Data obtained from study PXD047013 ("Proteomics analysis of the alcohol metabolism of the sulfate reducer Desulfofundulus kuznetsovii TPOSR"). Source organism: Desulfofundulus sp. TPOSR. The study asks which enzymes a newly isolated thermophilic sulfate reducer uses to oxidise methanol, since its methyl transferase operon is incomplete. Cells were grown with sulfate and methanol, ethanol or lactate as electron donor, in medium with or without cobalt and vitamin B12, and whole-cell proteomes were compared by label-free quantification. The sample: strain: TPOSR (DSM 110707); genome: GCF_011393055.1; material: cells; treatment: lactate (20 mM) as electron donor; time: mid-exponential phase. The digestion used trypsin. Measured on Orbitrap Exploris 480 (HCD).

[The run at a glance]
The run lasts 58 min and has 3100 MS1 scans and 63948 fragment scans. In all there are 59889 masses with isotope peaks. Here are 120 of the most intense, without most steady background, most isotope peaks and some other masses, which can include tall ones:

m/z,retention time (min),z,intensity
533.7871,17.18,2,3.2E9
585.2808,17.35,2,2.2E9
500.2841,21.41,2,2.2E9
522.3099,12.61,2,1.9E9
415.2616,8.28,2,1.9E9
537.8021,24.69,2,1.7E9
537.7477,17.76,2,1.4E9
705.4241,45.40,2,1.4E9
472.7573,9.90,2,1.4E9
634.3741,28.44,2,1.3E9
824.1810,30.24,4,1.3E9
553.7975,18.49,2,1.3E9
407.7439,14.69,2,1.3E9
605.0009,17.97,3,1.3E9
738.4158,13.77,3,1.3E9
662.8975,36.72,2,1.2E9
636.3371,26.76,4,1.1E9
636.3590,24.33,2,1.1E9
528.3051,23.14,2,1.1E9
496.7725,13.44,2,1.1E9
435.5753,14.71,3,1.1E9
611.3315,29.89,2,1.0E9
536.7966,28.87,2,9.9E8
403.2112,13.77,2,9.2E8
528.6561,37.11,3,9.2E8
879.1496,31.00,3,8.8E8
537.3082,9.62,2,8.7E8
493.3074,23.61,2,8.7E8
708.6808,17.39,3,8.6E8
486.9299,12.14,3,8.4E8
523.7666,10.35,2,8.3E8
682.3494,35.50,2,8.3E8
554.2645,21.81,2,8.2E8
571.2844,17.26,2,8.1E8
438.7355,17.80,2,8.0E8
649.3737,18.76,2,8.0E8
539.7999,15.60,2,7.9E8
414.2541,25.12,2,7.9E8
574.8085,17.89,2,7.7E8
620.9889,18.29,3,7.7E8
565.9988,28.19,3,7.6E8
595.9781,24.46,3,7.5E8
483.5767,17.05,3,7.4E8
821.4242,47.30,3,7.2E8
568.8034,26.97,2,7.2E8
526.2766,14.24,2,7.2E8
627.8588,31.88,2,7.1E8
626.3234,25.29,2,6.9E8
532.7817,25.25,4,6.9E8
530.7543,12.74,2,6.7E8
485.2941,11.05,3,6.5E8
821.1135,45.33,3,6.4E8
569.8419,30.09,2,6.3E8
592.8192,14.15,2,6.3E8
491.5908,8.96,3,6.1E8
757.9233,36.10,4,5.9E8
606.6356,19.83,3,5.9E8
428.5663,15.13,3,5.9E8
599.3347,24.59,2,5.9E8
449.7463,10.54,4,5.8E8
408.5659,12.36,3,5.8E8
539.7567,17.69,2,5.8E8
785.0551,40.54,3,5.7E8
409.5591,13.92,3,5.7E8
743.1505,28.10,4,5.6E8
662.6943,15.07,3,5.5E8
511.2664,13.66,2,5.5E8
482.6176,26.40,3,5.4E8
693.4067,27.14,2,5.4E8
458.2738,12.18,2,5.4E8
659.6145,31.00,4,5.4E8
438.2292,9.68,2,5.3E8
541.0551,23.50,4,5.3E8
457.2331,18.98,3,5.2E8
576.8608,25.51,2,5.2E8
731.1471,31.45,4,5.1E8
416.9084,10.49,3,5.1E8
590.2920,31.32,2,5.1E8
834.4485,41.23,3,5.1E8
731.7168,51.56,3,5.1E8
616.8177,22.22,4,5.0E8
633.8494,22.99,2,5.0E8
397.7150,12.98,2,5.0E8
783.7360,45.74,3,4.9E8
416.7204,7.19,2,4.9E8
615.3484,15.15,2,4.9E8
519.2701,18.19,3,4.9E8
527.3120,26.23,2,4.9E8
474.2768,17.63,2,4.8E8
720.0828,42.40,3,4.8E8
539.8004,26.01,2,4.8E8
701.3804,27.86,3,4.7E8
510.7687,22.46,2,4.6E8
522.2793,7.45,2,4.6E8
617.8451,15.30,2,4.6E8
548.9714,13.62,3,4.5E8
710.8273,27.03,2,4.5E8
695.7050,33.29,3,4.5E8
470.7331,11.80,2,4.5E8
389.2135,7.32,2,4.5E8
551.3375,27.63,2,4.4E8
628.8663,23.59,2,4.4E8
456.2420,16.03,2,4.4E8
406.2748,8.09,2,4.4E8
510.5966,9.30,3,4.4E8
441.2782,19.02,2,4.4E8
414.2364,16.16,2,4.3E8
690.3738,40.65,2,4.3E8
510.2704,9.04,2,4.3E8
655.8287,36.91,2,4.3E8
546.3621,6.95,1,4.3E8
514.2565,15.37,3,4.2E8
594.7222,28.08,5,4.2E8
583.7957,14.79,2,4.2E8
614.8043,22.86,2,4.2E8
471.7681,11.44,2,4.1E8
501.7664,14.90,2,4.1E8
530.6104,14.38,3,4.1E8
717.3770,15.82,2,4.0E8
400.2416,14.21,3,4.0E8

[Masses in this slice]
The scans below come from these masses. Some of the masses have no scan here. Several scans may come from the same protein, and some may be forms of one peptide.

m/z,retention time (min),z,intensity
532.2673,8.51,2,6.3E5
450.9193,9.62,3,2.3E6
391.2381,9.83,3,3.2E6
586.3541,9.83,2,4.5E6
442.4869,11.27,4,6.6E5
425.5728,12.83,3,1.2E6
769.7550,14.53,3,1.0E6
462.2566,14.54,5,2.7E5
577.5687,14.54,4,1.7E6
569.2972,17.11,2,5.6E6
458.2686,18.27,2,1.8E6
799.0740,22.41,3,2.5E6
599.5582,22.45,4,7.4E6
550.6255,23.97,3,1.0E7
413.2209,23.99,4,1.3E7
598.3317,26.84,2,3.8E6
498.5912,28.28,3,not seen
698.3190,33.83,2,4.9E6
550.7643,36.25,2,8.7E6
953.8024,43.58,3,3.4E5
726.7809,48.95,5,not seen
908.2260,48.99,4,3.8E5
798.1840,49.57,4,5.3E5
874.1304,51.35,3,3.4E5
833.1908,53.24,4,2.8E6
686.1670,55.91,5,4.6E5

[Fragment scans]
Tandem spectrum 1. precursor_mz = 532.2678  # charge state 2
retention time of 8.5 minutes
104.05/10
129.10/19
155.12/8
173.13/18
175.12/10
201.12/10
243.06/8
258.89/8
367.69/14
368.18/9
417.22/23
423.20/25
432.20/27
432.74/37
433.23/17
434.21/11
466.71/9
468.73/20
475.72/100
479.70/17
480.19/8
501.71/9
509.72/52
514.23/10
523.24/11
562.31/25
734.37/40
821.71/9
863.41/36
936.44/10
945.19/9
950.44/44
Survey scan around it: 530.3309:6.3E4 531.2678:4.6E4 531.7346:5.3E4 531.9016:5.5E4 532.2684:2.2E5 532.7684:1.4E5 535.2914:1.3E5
Best candidate: ISEGDKMAGR
Conf.: 0.99
Protein: DNA-directed RNA polymerase subunit beta (rpoB, A0A1M6LZP6, Desulfofundulus thermosubterraneus)
Ion assignments:
immonium M: 104.05
a2: 173.13
y1: 175.12
b2: 201.12
y7++: 367.69
y8-H2O++: 423.20
y8++: 432.20
y4: 434.21
y9-H2O++: 466.71
y9++: 475.72
y5: 562.31
y7: 734.37
y8: 863.41
y9: 950.44

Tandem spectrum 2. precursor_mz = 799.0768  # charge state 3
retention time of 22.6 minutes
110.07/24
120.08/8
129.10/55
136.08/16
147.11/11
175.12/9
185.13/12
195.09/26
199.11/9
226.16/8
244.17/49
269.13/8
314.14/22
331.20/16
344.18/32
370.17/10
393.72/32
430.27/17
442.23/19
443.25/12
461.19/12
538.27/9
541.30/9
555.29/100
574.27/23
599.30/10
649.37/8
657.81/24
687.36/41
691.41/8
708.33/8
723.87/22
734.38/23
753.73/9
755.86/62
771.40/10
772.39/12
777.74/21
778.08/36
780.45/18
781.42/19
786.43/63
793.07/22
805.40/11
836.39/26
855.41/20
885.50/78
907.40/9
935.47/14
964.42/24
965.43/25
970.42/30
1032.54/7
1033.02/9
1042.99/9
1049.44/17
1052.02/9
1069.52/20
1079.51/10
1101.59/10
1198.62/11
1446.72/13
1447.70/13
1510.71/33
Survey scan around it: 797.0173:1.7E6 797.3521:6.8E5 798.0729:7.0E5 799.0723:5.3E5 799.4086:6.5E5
Best candidate: HGHEILVVPTDKVDYM(+15.99)DVSPK
Conf.: 0.99
Protein: DNA-directed RNA polymerase subunit beta (rpoB, A0A1M6LZP6, Desulfofundulus thermosubterraneus)
Ion assignments:
immonium H: 110.07
y1-H2O: 129.10
immonium Y: 136.08
y1: 147.11
b2: 195.09
int PT: 199.11
y2-H2O: 226.16
y2: 244.17
b3-H2O: 314.14
y3: 331.20
b6++: 344.18
b7++: 393.72
y4: 430.27
int PTDK: 442.23
b8++: 443.25
b4: 461.19
int PTDKV: 541.30
b5: 574.27
y10++: 599.30
b6: 687.36
y13-CH4SO++: 723.87
y19+++: 734.38
y13++: 755.86
parent-CH4SO+++: 777.74
parent-CH4SO+++ isotope: 778.08
b7: 786.43
parent-H2O+++: 793.07
y14++: 805.40
y7: 855.41
b8: 885.50
y8: 970.42
y18++: 1032.54
b18++: 1033.02
b11: 1198.62
y13-CH4SO: 1446.72
y13: 1510.71

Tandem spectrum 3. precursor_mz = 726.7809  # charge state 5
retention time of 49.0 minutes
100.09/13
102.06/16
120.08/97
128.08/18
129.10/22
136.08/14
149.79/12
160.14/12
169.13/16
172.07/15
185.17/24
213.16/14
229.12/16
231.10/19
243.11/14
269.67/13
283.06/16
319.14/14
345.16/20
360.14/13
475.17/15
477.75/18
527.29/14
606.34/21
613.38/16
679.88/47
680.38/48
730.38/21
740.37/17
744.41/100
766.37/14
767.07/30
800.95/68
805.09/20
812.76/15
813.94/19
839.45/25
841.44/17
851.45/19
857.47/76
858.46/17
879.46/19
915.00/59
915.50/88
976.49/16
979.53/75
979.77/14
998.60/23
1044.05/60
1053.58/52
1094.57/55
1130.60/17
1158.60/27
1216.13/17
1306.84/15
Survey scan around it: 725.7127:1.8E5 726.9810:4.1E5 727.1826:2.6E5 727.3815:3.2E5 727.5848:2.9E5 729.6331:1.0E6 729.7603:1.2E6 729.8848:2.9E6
Best candidate: VLGYHVSTPVFNGATEEDILEFLEKAGLPRDGK(+27.99)
Conf.: 0.25
Protein: DNA-directed RNA polymerase subunit beta (rpoB, A0A1M6LZP6, Desulfofundulus thermosubterraneus), if the peptide is right
Ion assignments:
immonium E: 102.06
immonium F: 120.08
immonium Y: 136.08
int NG: 172.07
a2: 185.17
b2: 213.16
int DI: 229.12
int TE: 231.10
int NGA: 243.11
int FNG: 319.14
b9++: 477.75
b10++: 527.29
y11++: 606.34
y12++: 679.88
y12++ isotope: 680.38
y13++: 744.41
y14++: 800.95
b8-H2O: 839.45
y8: 841.44
y15++: 857.47
y16++: 915.00
y16++ isotope: 915.50
y17++: 979.53
y18++: 1044.05
b10: 1053.58
y19++: 1094.57
y21++: 1158.60

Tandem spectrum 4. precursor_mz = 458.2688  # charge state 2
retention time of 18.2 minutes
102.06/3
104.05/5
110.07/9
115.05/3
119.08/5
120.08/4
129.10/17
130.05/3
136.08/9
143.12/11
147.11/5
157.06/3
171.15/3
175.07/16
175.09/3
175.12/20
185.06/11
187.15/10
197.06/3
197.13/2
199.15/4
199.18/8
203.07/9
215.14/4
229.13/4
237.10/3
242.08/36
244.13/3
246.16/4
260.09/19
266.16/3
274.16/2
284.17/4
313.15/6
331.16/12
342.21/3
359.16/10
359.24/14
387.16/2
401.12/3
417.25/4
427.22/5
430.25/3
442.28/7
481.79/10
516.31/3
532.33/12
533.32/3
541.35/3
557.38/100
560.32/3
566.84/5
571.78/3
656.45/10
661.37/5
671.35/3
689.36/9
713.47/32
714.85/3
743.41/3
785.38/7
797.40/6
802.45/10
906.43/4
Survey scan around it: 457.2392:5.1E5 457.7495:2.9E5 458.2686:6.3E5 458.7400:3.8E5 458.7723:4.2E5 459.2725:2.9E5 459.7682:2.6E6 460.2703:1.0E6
Best candidate: DSGVVVIAR
Conf.: 0.99
Protein: DNA-directed RNA polymerase subunit beta (rpoB, A0A1M6LZP6, Desulfofundulus thermosubterraneus)
Ion assignments:
int VV-CO: 171.15
a2: 175.07
y1: 175.12
b2-H2O: 185.06
int VV: 199.15
b2: 203.07
y2-NH3: 229.13
b3-H2O: 242.08
int SGV: 244.13
y2: 246.16
b3: 260.09
a4: 331.16
y3-NH3: 342.21
b4: 359.16
y3: 359.24
y5: 557.38
y6: 656.45
y7: 713.47

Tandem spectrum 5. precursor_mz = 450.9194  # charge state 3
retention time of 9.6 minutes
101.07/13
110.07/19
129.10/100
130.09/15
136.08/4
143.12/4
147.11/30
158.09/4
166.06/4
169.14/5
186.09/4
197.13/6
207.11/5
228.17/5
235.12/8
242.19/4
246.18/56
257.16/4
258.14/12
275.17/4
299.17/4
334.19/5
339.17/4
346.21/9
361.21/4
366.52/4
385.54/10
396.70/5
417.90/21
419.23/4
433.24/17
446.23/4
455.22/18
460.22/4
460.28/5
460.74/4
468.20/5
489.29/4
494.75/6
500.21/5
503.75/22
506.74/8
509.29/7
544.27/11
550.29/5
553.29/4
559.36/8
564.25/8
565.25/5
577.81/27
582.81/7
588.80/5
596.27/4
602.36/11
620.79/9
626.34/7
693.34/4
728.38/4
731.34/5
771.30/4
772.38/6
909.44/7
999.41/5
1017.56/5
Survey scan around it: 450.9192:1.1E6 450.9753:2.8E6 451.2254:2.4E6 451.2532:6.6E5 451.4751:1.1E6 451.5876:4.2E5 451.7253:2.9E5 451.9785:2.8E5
Best candidate: VPHGESGKVVDVK
Conf.: 0.99
Protein: DNA-directed RNA polymerase subunit beta (rpoB, A0A1M6LZP6, Desulfofundulus thermosubterraneus)
Ion assignments:
immonium H: 110.07
y1-H2O: 129.10
y1-NH3: 130.09
y1: 147.11
a2: 169.14
b2: 197.13
y2-H2O: 228.17
y2: 246.18
b3: 334.19
y3: 361.21
y11+++: 385.54
b8++: 396.70
y12+++: 417.90
b9++: 446.23
y4: 460.28
y10++: 509.29
b11++: 553.29
y11++: 577.81
y12++: 626.34
y10: 1017.56

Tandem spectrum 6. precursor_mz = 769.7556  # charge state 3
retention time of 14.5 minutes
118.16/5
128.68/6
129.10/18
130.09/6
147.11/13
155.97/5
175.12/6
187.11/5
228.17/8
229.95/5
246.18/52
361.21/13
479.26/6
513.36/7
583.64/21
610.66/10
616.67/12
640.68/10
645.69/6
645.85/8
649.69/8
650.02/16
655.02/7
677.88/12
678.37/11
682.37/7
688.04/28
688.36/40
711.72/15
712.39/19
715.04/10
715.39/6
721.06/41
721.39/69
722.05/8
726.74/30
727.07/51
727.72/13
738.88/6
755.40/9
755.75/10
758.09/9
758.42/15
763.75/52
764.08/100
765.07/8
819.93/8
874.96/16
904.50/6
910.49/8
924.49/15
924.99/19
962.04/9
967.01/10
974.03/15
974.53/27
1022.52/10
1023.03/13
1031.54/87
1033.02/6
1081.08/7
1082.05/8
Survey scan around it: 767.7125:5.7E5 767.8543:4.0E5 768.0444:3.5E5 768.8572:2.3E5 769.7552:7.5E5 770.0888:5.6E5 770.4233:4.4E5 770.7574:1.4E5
Relative to scan 5, the neutral mass is about 956.51 Da heavier. The peaks in common include that scan's y1, y2 and y3. Moved by the same mass, divided by the ion's charge: scan 5's b8++ to 874.96 (b16++ here), b9++ to 924.49 (b17++ here), b11++ to 1031.54 (b19++ here).
Best candidate: EVRDTSLRVPHGESGKVVDVK
Conf.: 0.90
Protein: DNA-directed RNA polymerase subunit beta (rpoB, A0A1M6LZP6, Desulfofundulus thermosubterraneus)
Ion assignments:
y1-H2O: 129.10
y1-NH3: 130.09
y1: 147.11
y2-H2O: 228.17
y2: 246.18
y3: 361.21
b8++: 479.26
b11++: 645.85
y20+++: 726.74
y20+++ isotope: 727.07
b13++: 738.88
parent-H2O+++: 763.75
parent-NH3+++: 764.08
b16++: 874.96
y17++: 904.50
b17++: 924.49
b17++ isotope: 924.99
b18++: 974.03
b18++ isotope: 974.53
b19-H2O++: 1022.52
b19-NH3++: 1023.03
b19++: 1031.54
b20++: 1081.08

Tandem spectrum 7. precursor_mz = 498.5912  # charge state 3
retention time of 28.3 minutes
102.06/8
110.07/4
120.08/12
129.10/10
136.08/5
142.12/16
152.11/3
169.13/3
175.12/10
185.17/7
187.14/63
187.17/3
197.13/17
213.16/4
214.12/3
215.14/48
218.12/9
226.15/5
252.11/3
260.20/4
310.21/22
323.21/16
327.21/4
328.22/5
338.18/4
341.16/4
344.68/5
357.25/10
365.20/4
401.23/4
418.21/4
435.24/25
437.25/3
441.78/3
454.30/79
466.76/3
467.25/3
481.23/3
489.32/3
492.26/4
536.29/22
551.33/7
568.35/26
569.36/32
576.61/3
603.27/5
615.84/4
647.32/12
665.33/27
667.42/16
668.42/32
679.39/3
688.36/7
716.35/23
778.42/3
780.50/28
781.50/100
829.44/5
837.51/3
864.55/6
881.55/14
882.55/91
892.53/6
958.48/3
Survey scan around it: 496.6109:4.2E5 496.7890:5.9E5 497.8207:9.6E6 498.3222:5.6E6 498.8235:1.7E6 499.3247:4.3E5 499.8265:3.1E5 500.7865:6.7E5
Best candidate: INHFGFIETPYR
Conf.: 0.99
Protein: DNA-directed RNA polymerase subunit beta (rpoB, A0A1M6LZP6, Desulfofundulus thermosubterraneus)
Ion assignments:
immonium E: 102.06
immonium H: 110.07
immonium F: 120.08
immonium Y: 136.08
y1: 175.12
y3++: 218.12
y2: 338.18
b3: 365.20
y3-NH3: 418.21
y3: 435.24
y4: 536.29
y5-H2O: 647.32
y5: 665.33
a6: 688.36
b6: 716.35
y6: 778.42
b7: 829.44
b8: 958.48

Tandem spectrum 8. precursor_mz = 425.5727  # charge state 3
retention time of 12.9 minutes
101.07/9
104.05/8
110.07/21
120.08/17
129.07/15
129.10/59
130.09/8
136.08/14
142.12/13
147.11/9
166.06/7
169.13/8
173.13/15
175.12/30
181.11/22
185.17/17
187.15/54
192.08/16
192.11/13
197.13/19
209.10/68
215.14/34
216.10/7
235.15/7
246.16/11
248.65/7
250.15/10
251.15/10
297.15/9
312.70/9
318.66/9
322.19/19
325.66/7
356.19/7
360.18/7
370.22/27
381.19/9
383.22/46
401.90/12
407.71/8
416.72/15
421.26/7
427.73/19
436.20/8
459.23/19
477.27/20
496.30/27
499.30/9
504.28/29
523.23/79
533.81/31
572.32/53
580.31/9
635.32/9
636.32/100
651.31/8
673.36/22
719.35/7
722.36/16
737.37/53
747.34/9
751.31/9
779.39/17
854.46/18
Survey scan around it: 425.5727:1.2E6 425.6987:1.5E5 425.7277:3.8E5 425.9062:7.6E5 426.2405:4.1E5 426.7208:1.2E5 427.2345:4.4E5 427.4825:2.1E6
Best candidate: AHLVDDKIHAR
Conf.: 0.99
Protein: DNA-directed RNA polymerase subunit beta (rpoB, A0A1M6LZP6, Desulfofundulus thermosubterraneus)
Ion assignments:
immonium H: 110.07
y1: 175.12
a2: 181.11
y3++: 192.11
b2: 209.10
y2: 246.16
y4++: 248.65
y5++: 312.70
b3: 322.19
y6++: 370.22
y3: 383.22
y10+++: 401.90
b4: 421.26
y7++: 427.73
y8++: 477.27
y4: 496.30
y9++: 533.81
b6: 651.31
y7: 854.46

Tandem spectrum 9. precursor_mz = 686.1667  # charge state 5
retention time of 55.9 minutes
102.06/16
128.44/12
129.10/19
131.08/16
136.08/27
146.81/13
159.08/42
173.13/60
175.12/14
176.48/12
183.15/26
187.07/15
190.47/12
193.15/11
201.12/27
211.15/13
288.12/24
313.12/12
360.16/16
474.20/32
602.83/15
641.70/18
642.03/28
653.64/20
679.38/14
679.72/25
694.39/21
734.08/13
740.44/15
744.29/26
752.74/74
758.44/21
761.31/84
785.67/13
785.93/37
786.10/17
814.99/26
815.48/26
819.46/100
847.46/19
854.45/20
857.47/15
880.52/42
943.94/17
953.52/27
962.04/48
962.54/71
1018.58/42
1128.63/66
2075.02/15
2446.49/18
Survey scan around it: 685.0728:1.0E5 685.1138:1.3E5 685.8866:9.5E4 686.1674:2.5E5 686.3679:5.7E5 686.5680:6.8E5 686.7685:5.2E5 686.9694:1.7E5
Best candidate: TGEPFDNPITVGYIYMLKLAHLVDDKIHAR
Conf.: 0.45
Close rivals: TGEPFDNPITVGYLYMLKLAHLVDDKIHAR (prob. 0.45)
The sequence fits with Ile and with Leu.
Protein: DNA-directed RNA polymerase subunit beta (rpoB, A0A1M6LZP6, Desulfofundulus thermosubterraneus)
Ion assignments, taking the likeliest candidate:
immonium E: 102.06
a2: 131.08
immonium Y: 136.08
b2: 159.08
int TV-CO: 173.13
y1: 175.12
int PI-CO: 183.15
int GE: 187.07
int TV: 201.12
int PI: 211.15
b3: 288.12
int PFD: 360.16
int PFDN: 474.20
y16+++: 641.70
y16+++ isotope: 642.03
y17+++: 679.38
y12++: 694.39
b7-NH3: 744.29
y19+++: 752.74
y13++: 758.44
b7: 761.31
y14++: 814.99
y21+++: 819.46
y7: 854.45
y15++: 880.52
y8: 953.52
y16++: 962.04
y16++ isotope: 962.54
y17++: 1018.58
y19++: 1128.63

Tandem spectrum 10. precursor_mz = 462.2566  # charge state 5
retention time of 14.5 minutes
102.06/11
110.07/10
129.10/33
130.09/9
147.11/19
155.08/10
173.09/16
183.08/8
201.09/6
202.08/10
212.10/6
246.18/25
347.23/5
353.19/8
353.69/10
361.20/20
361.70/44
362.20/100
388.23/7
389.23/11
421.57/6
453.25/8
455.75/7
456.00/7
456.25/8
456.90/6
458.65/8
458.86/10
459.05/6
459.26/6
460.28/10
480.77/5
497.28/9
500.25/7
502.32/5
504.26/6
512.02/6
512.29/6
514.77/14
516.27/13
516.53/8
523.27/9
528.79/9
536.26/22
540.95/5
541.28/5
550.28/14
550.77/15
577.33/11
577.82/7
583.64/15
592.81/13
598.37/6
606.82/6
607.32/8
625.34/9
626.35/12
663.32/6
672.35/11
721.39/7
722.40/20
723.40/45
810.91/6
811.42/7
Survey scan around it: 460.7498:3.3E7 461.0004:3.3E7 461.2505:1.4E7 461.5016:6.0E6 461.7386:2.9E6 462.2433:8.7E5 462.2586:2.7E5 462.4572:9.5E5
Against scan 5, the neutral mass is about 956.51 Da heavier. The peaks in common include that scan's y1, y2, y4, y11++ and y12++.
Best candidate: EVRDTSLRVPHGESGKVVDVK
Conf.: 0.99
Protein: DNA-directed RNA polymerase subunit beta (rpoB, A0A1M6LZP6, Desulfofundulus thermosubterraneus)
Ion assignments:
a1: 102.06
immonium H: 110.07
y1-H2O: 129.10
y1-NH3: 130.09
y1: 147.11
y2: 246.18
parent-H2O^5: 458.65
parent-NH3^5: 458.86
parent-NH3^5 isotope: 459.05
parent-NH3^5 2nd isotope: 459.26
y4: 460.28
y9++: 480.77
b4: 500.25
b9++: 528.79
b15+++: 540.95
b10++: 577.33
y11++: 577.82
b16+++: 583.64
y12++: 626.35
b15++: 810.91
b15++ isotope: 811.42

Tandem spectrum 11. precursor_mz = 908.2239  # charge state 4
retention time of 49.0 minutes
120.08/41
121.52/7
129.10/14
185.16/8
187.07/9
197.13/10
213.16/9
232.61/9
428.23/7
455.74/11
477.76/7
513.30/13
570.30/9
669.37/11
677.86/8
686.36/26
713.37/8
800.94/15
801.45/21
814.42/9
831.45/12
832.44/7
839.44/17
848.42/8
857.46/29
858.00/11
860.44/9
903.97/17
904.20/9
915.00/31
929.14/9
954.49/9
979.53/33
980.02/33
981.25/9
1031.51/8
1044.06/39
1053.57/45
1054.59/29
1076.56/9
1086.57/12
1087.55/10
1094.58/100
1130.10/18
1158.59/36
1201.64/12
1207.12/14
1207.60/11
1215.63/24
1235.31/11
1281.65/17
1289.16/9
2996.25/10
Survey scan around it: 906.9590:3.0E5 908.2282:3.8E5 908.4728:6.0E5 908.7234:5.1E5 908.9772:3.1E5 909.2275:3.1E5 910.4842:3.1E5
Best candidate: VLGYHVSTPVFNGATEEDILEFLEK(+27.99)AGLPRDGK
Conf.: 0.25
Close rivals: VLGYHVSTPVFNGATEEDILEFLEKAGLPRDGK(+27.99) (prob. 0.05)
Positional isomers that this scan does not fully resolve.
Protein: DNA-directed RNA polymerase subunit beta (rpoB, A0A1M6LZP6, Desulfofundulus thermosubterraneus), if the peptide is right
Ion assignments, taking the likeliest candidate:
immonium F: 120.08
y1-H2O: 129.10
a2: 185.16
int PV: 197.13
b2: 213.16
b9++: 477.76
b5: 570.30
b6: 669.37
b13-NH3++: 677.86
b13++: 686.36
b14-NH3++: 713.37
y14++: 800.94
y14++ isotope: 801.45
b8-H2O: 839.44
b8: 857.46
parent-NH3++++: 903.97
y16++: 915.00
b9: 954.49
y17++: 979.53
y18++: 1044.06
b10: 1053.57
y19++: 1094.58
y20++: 1130.10
y21++: 1158.59
y22-NH3++: 1207.12
y22++: 1215.63
y23++: 1289.16

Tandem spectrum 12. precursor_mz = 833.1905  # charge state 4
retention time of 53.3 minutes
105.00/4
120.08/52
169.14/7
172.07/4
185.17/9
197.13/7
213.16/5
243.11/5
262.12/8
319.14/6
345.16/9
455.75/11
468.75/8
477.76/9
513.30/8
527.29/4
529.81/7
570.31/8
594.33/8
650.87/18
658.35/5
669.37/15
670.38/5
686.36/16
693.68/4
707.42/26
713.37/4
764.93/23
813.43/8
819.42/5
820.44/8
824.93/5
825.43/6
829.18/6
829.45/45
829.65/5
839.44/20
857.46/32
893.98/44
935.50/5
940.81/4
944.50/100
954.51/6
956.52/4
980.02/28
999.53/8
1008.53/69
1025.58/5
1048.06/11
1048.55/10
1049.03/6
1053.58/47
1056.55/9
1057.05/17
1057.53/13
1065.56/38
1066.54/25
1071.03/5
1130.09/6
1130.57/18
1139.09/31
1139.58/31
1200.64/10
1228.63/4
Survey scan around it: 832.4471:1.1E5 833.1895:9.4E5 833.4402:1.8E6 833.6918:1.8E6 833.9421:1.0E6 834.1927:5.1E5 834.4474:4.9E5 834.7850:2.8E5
Best candidate: VLGYHVSTPVFNGATEEDILEFLE(+14.02)K(+14.02)AGLPR
Conf.: 0.35
Close rivals: VLGYHVSTPVFNGATEEDILE(+14.02)FLE(+14.02)KAGLPR (prob. 0.20); VLGYHVSTPVFNGATEEDILE(+14.02)FLEK(+14.02)AGLPR (prob. 0.15)
Positional isomers that this scan does not fully resolve.
Protein: DNA-directed RNA polymerase subunit beta (rpoB, A0A1M6LZP6, Desulfofundulus thermosubterraneus), if the peptide is right
Ion assignments, taking the likeliest candidate:
immonium F: 120.08
int PV-CO: 169.14
int NG: 172.07
a2: 185.17
int PV: 197.13
b2: 213.16
int NGA: 243.11
int FN: 262.12
int FNG: 319.14
b9-H2O++: 468.75
b9++: 477.76
b10++: 527.29
y9++: 529.81
b5: 570.31
y10++: 594.33
y11++: 650.87
b6: 669.37
b13++: 686.36
y12++: 707.42
b14-NH3++: 713.37
y13++: 764.93
y14++: 829.45
b8-H2O: 839.44
b8: 857.46
y15++: 893.98
y16-H2O++: 935.50
y16++: 944.50
b9: 954.51
y17++: 980.02
y18-H2O++: 999.53
y18++: 1008.53
a10: 1025.58
b10: 1053.58
y19-H2O++: 1056.55
y19-NH3++: 1057.05
y19++: 1065.56
y20-H2O++: 1130.09
y20-NH3++: 1130.57
y20++: 1139.09
b11: 1200.64
y22-NH3++: 1228.63

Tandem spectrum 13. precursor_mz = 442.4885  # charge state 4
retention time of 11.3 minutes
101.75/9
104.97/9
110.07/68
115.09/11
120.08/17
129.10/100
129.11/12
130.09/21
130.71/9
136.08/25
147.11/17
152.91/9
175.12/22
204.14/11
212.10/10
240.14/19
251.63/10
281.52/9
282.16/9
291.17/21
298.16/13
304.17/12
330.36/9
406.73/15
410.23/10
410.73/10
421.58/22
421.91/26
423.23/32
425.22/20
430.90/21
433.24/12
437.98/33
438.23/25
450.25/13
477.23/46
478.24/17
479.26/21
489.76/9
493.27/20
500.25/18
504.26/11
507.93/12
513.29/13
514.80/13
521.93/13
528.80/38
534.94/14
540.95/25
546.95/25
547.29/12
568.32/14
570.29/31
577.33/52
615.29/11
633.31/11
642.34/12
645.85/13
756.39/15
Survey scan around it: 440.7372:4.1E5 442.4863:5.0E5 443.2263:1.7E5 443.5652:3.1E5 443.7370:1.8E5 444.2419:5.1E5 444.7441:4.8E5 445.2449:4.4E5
Relative to scan 6, the neutral mass is about 540.32 Da lighter. The peaks in common include scan 6's b8++, b11++ and y1.
Best candidate: EVRDTSLRVPHGESGK
Conf.: 0.98
Protein: DNA-directed RNA polymerase subunit beta (rpoB, A0A1M6LZP6, Desulfofundulus thermosubterraneus)
Ion assignments:
immonium H: 110.07
y1-H2O: 129.10
immonium R: 129.11
y1-NH3: 130.09
y1: 147.11
y2: 204.14
y3: 291.17
y12+++: 423.23
b11+++: 430.90
parent-H2O++++: 437.98
parent-NH3++++: 438.23
y5: 477.23
b8++: 479.26
b4: 500.25
b14+++: 521.93
b9++: 528.80
b15+++: 540.95
b10-H2O++: 568.32
b10++: 577.33
b11++: 645.85

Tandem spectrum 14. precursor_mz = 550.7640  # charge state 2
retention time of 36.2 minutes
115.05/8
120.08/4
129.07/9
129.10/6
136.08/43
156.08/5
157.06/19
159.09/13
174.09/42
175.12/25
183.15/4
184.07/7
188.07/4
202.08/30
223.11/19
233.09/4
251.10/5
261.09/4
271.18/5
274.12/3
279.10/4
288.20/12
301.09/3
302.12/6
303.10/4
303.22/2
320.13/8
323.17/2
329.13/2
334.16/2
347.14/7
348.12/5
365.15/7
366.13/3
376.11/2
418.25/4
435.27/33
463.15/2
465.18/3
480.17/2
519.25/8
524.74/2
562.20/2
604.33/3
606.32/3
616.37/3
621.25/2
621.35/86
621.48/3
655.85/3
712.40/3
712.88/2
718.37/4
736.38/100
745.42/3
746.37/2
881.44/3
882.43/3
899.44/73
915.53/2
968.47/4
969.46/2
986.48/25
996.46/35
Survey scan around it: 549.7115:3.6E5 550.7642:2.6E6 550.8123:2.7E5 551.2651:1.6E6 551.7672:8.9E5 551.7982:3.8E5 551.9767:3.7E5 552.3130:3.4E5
Best candidate: NSYDWFLR
Conf.: 0.99
Protein: DNA-directed RNA polymerase subunit beta (rpoB, A0A1M6LZP6, Desulfofundulus thermosubterraneus)
Ion assignments:
immonium F: 120.08
immonium Y: 136.08
immonium W: 159.09
a2: 174.09
y1: 175.12
b2-H2O: 184.07
b2: 202.08
int SY-CO: 223.11
int SY-H2O: 233.09
int SY: 251.10
y2-NH3: 271.18
int DW-CO: 274.12
int YD: 279.10
y2: 288.20
int DW: 302.12
int WF: 334.16
b3-H2O: 347.14
b3-NH3: 348.12
b3: 365.15
int SYD: 366.13
y3-NH3: 418.25
y3: 435.27
b4-NH3: 463.15
int YDW: 465.18
b4: 480.17
y4-NH3: 604.33
y4: 621.35
y5-H2O: 718.37
y5: 736.38
y6-H2O: 881.44
y6: 899.44
y7-H2O: 968.47
y7: 986.48

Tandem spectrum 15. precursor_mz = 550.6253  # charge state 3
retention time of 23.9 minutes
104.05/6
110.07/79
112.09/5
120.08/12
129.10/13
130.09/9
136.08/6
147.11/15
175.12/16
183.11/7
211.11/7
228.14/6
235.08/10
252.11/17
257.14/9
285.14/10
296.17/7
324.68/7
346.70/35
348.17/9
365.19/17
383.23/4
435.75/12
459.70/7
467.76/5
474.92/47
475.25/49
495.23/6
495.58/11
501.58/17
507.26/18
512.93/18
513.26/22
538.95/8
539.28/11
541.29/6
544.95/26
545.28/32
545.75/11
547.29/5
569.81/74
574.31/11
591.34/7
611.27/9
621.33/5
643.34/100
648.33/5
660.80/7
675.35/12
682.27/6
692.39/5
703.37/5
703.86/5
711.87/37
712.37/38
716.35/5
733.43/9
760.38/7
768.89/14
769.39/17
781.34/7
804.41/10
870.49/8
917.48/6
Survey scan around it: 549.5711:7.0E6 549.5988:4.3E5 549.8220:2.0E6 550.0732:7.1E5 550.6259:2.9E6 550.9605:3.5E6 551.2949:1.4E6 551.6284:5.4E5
Best candidate: INHFGFIET(+27.99)PYRK
Conf.: 0.25
Protein: DNA-directed RNA polymerase subunit beta (rpoB, A0A1M6LZP6, Desulfofundulus thermosubterraneus), if the peptide is right
Ion assignments:
immonium H: 110.07
immonium R-NH3: 112.09
immonium F: 120.08
y1-H2O: 129.10
y1-NH3: 130.09
immonium Y: 136.08
y1: 147.11
b2-NH3: 211.11
b2: 228.14
int NH: 252.11
int HF-CO: 257.14
int HF: 285.14
y5++: 346.70
b3-NH3: 348.17
b3: 365.19
y7++: 467.76
y11+++: 474.92
y11+++ isotope: 475.25
b4-NH3: 495.23
y12+++: 512.93
y12+++ isotope: 513.26
y8++: 541.29
parent-NH3+++: 544.95
parent-NH3+++ isotope: 545.28
y9++: 569.81
y10++: 643.34
y5-NH3: 675.35
y5: 692.39
y11-NH3++: 703.37
y11++: 711.87
y11++ isotope: 712.37
b6: 716.35
y12-NH3++: 760.38
y12++: 768.89
y12++ isotope: 769.39
y6-NH3: 804.41
y7-NH3: 917.48

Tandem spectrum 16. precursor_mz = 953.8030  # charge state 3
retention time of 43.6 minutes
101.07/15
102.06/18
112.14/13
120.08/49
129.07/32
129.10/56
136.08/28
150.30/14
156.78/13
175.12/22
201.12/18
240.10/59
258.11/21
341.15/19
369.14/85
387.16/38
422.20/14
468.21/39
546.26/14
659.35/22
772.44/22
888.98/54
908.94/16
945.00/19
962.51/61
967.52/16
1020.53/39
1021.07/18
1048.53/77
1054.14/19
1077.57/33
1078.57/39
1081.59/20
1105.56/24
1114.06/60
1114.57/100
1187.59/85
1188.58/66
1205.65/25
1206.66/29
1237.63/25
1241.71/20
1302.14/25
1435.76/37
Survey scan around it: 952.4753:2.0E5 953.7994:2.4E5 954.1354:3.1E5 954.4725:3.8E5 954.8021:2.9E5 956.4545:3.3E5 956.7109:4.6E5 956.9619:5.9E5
Best candidate: EQEVFMGDFPLMTEKGTFIINGAER
Conf.: 0.99
Protein: DNA-directed RNA polymerase subunit beta (rpoB, A0A1M6LZP6, Desulfofundulus thermosubterraneus)
Ion assignments:
immonium Q: 101.07
a1: 102.06
immonium F: 120.08
int GA: 129.07
y1: 175.12
b2-H2O: 240.10
b2: 258.11
b3-H2O: 369.14
b3: 387.16
b4-H2O: 468.21
y5: 546.26
y6: 659.35
y7: 772.44
y16++: 888.98
y17++: 962.51
y9: 1020.53
y19++: 1048.53
y10: 1077.57
y10 isotope: 1078.57
y20-NH3++: 1105.56
y20++: 1114.06
y21++: 1187.59
y11: 1205.65
y11 isotope: 1206.66
y13: 1435.76

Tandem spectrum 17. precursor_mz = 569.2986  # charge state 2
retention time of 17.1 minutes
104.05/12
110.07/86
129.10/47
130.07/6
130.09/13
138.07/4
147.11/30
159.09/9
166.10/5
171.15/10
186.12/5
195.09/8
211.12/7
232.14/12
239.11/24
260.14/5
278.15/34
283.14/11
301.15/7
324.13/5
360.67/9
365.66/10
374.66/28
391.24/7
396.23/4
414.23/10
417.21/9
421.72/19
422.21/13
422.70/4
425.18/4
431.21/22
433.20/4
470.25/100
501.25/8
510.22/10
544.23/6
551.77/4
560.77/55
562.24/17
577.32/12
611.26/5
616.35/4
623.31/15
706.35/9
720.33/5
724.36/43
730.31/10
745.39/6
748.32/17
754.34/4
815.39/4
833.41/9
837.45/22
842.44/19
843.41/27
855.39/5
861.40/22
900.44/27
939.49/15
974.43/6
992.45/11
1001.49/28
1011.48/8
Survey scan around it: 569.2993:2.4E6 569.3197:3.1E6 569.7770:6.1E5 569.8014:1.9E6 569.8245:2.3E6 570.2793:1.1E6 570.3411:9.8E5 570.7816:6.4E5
Best candidate: DGKITLYDGR
Conf.: 0.90
Protein: DNA-directed RNA polymerase subunit beta (rpoB, A0A1M6LZP6, Desulfofundulus thermosubterraneus)
Ion assignments:
y2: 232.14
b3-H2O: 283.14
b3: 301.15
b7++: 396.23
b4: 414.23
y4: 510.22
y5: 623.31
y6-H2O: 706.35
y6: 724.36
y7: 837.45

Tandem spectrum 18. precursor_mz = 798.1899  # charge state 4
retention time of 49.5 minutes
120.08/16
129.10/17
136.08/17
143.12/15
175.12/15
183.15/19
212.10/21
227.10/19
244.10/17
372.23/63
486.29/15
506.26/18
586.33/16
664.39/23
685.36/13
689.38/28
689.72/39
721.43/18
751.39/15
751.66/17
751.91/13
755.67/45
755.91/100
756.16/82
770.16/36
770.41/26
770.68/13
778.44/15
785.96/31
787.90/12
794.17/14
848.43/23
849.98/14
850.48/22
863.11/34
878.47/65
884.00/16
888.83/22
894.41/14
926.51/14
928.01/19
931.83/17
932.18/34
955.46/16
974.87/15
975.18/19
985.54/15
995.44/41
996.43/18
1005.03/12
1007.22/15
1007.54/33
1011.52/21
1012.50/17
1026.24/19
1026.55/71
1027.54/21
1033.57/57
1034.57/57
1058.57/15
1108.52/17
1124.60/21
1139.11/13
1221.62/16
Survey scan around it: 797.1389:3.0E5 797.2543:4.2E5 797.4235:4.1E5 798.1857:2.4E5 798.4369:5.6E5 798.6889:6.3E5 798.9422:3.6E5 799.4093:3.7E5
Best candidate: LGPEEITRDIPNVGEEILKDLDERGIIR
Conf.: 0.99
Protein: DNA-directed RNA polymerase subunit beta (rpoB, A0A1M6LZP6, Desulfofundulus thermosubterraneus)
Ion assignments:
a2: 143.12
y1: 175.12
y6++: 372.23
y8++: 486.29
b9++: 506.26
y11++: 664.39
y18+++: 689.38
y18+++ isotope: 689.72
y14++: 849.98
y14++ isotope: 850.48
y15++: 878.47
y23+++: 888.83
y16++: 928.01
y24+++: 931.83
y25+++: 974.87
y26+++: 1007.22
b9: 1011.52
y18++: 1033.57
b10: 1124.60
y20-NH3++: 1139.11

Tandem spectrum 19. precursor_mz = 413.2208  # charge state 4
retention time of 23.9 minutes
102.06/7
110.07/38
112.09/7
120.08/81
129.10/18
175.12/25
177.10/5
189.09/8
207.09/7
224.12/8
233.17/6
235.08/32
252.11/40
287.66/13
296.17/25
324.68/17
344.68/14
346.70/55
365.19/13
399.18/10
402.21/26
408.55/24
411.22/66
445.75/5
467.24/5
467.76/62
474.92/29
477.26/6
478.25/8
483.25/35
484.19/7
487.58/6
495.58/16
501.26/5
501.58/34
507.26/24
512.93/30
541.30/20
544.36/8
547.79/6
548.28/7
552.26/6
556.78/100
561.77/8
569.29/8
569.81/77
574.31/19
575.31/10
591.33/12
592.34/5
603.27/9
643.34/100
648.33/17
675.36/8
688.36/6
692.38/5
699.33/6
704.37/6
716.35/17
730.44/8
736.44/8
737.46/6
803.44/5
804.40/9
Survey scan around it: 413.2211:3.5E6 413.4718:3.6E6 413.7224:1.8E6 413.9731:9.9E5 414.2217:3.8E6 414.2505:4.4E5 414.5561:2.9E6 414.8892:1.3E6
Best candidate: unknown

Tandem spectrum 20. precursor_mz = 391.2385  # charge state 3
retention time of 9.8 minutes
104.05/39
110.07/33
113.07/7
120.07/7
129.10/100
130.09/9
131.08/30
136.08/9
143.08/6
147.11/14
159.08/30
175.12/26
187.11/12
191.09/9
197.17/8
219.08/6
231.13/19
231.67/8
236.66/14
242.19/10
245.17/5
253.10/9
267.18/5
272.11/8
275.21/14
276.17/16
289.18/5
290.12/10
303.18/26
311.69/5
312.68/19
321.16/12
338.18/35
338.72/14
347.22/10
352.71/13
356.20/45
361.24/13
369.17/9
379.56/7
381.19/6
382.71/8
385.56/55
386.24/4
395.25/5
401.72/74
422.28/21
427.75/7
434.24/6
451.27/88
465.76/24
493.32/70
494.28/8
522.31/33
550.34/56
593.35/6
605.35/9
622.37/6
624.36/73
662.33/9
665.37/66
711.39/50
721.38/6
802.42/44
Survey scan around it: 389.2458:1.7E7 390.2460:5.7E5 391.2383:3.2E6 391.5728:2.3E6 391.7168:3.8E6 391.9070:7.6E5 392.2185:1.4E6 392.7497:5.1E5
Best candidate: KLKHDVLYR
Conf.: 0.99
Protein: DNA-directed RNA polymerase subunit beta (rpoB, A0A1M6LZP6, Desulfofundulus thermosubterraneus)
Ion assignments:
immonium H: 110.07
immonium Y: 136.08
y1: 175.12
b2: 242.19
b4-H2O++: 245.17
int HD: 253.10
b5-NH3++: 303.18
b5++: 311.69
y2-NH3: 321.16
y2: 338.18
b6-NH3++: 352.71
int KHD: 381.19
parent-NH3+++: 385.56
y6++: 401.72
y3-NH3: 434.24
y3: 451.27
y7++: 465.76
int LKHD: 494.28
y8++: 522.31
y4: 550.34
b5-NH3: 605.35
b5: 622.37
y5: 665.37
y6: 802.42

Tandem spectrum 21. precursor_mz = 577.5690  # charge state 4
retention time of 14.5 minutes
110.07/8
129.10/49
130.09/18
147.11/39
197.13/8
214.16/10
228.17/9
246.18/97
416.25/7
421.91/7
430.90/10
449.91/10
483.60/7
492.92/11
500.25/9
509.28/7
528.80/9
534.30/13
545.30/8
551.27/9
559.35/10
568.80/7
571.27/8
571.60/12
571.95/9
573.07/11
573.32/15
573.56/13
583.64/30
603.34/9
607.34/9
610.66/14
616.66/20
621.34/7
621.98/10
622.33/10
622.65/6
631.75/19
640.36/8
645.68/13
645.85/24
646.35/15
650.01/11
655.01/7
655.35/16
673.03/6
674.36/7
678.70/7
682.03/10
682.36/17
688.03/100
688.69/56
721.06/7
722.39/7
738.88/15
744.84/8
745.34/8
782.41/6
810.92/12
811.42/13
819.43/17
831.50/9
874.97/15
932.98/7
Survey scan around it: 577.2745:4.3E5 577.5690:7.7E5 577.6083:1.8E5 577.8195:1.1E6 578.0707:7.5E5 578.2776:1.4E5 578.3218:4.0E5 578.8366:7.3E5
The same neutral mass as scan 10, at another charge and at about the same time. Recurring here: scan 10's b4, b9++, b15++, b16+++, y1 and y2.
Best candidate: EVRDTSLRVPHGESGKVVDVK
Conf.: 0.99
Protein: DNA-directed RNA polymerase subunit beta (rpoB, A0A1M6LZP6, Desulfofundulus thermosubterraneus)
Ion assignments:
immonium H: 110.07
y1-H2O: 129.10
y1-NH3: 130.09
y1: 147.11
int VP: 197.13
y2-H2O: 228.17
y2: 246.18
y8++: 416.25
b11+++: 430.90
b12+++: 449.91
b13+++: 492.92
b4: 500.25
y10++: 509.28
b9++: 528.80
y5: 559.35
parent-H2O++++: 573.07
parent-NH3++++: 573.32
b16+++: 583.64
y17+++: 603.34
b17+++: 616.66
b11++: 645.85
b12++: 674.36
b19+++: 688.03
b20+++: 721.06
b13++: 738.88
b14++: 782.41
b15++: 810.92
b15++ isotope: 811.42
y8: 831.50
b16++: 874.97

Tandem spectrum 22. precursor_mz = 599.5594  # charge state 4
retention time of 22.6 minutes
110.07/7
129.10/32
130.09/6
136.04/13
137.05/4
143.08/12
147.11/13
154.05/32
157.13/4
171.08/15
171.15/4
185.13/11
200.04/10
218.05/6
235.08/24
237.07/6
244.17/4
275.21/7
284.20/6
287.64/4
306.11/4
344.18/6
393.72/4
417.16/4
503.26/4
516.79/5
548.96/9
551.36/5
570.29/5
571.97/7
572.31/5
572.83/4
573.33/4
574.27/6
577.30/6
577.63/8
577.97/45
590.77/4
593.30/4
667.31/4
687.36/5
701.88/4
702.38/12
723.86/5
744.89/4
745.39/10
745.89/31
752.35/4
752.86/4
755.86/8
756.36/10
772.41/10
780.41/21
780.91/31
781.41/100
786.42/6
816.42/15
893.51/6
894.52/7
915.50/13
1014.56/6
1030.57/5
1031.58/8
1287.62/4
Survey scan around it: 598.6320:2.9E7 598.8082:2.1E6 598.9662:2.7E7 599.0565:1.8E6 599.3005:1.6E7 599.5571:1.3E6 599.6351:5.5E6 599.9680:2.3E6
The same neutral mass as scan 2, at another charge and at about the same time. Shared peaks include that scan's b5, b6, b6++, b7, b7++, y1, y2 and y13++.
Best candidate: HGHEILVVPTDKVDYM(+15.99)DVSPK
Conf.: 0.90
Protein: DNA-directed RNA polymerase subunit beta (rpoB, A0A1M6LZP6, Desulfofundulus thermosubterraneus)
Ion assignments:
immonium H: 110.07
y1-H2O: 129.10
y1-NH3: 130.09
y1: 147.11
y2: 244.17
b5++: 287.64
b6++: 344.18
b7++: 393.72
y15+++: 570.29
b5: 574.27
b6: 687.36
y13-CH4SO++: 723.86
y13++: 755.86
y13++ isotope: 756.36
b7: 786.42

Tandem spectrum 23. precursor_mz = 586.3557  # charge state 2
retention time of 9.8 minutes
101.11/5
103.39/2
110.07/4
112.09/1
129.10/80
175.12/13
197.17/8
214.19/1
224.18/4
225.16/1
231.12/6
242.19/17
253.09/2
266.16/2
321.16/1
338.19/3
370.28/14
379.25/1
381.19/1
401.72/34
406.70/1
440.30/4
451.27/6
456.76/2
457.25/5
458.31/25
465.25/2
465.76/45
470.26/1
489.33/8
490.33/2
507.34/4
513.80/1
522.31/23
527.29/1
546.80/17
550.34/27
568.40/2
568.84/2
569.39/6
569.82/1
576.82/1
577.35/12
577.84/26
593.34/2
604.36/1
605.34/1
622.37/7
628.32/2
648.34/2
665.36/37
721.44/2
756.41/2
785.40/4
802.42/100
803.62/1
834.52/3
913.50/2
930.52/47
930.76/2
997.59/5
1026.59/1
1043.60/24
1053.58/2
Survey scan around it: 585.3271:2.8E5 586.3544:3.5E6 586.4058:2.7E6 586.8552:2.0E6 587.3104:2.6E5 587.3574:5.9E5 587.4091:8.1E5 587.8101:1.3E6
Same neutral mass as scan 20, at another charge and at about the same time. Recurring here: that scan's y2, y3, y4, y5, y6, y6++, y7++ and y8++.
Best candidate: KLKHDVLYR
Conf.: 0.99
Protein: DNA-directed RNA polymerase subunit beta (rpoB, A0A1M6LZP6, Desulfofundulus thermosubterraneus)
Ion assignments:
a1: 101.11
immonium H: 110.07
immonium R-NH3: 112.09
y1: 175.12
a2: 214.19
b2-H2O: 224.18
b2-NH3: 225.16
b2: 242.19
int HD: 253.09
int KH: 266.16
y2-NH3: 321.16
y2: 338.19
b3: 370.28
int LKH: 379.25
int KHD: 381.19
y6++: 401.72
y3: 451.27
y7-H2O++: 456.76
y7-NH3++: 457.25
int HDVL: 465.25
y7++: 465.76
b4-H2O: 489.33
b4: 507.34
y8++: 522.31
y4: 550.34
parent-H2O++: 577.35
parent-NH3++: 577.84
b5-H2O: 604.36
b5-NH3: 605.34
b5: 622.37
y5-NH3: 648.34
y5: 665.36
b6: 721.44
y6-NH3: 785.40
y6: 802.42
b7: 834.52
y7-NH3: 913.50
y7: 930.52
b8: 997.59
y8-NH3: 1026.59
y8: 1043.60

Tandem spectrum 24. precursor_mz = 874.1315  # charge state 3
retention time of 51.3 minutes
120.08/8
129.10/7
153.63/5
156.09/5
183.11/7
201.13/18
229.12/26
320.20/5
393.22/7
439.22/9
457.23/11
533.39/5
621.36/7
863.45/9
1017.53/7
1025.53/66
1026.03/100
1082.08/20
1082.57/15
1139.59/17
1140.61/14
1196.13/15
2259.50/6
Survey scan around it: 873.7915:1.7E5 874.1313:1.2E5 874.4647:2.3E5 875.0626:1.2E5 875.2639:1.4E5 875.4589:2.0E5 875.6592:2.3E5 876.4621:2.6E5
Best candidate: EVLDLPNLIEVQRNSYDWFLR selected as M+1
Conf.: 0.90
Protein: DNA-directed RNA polymerase subunit beta (rpoB, A0A1M6LZP6, Desulfofundulus thermosubterraneus)
Ion assignments:
immonium F: 120.08
a2: 201.13
b2: 229.12
b4-H2O: 439.22
b4: 457.23
y4: 621.36
y13++: 863.45
y16++: 1025.53
y16++ isotope: 1026.03
y17++: 1082.08
y18++: 1139.59
y19++: 1196.13

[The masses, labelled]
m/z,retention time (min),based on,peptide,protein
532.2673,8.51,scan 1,ISEGDKMAGR,rpoB
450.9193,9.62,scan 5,VPHGESGKVVDVK,rpoB
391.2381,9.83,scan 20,KLKHDVLYR,rpoB
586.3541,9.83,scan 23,KLKHDVLYR,rpoB
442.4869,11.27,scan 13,EVRDTSLRVPHGESGK,rpoB
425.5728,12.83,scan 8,AHLVDDKIHAR,rpoB
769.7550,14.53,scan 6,EVRDTSLRVPHGESGKVVDVK,rpoB
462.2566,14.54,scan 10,EVRDTSLRVPHGESGKVVDVK,rpoB
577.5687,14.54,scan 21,EVRDTSLRVPHGESGKVVDVK,rpoB
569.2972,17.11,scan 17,DGKITLYDGR,rpoB
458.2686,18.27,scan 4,DSGVVVIAR,rpoB
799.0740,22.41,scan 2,HGHEILVVPTDKVDYM(+15.99)DVSPK,rpoB
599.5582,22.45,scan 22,HGHEILVVPTDKVDYM(+15.99)DVSPK,rpoB
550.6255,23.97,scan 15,INHFGFIET(+27.99)PYRK (only a guess),"rpoB, if the peptide is right"
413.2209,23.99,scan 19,unknown,-
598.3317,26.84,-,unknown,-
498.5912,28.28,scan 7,INHFGFIETPYR,rpoB
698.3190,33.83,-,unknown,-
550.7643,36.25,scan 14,NSYDWFLR,rpoB
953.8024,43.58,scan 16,EQEVFMGDFPLMTEKGTFIINGAER,rpoB
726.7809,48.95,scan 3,VLGYHVSTPVFNGATEEDILEFLEKAGLPRDGK(+27.99) (only a guess),"rpoB, if the peptide is right"
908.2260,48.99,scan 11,VLGYHVSTPVFNGATEEDILEFLEK(+27.99)AGLPRDGK (only a guess),"rpoB, if the peptide is right"
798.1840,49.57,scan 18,LGPEEITRDIPNVGEEILKDLDERGIIR,rpoB
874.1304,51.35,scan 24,EVLDLPNLIEVQRNSYDWFLR selected as M+1,rpoB
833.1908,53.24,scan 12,VLGYHVSTPVFNGATEEDILEFLE(+14.02)K(+14.02)AGLPR (only a guess),"rpoB, if the peptide is right"
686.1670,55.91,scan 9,TGEPFDNPITVGYIYMLKLAHLVDDKIHAR (I or L uncertain),rpoB

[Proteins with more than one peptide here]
- Scans 1, 2, 4, 5, 6, 7, 8, 9, 10, 13, 14, 16, 17, 18, 20, 21, 22, 23 and 24: 15 peptides of DNA-directed RNA polymerase subunit beta (rpoB, A0A1M6LZP6, Desulfofundulus thermosubterraneus). These scans cover residues 19-39, 105-129, 275-283, 473-484, 532-552, 605-613, 732-759, 799-819, 847-856 and 940-979 of its 1151 residues. Scans 3, 11, 12 and 15 may belong here too.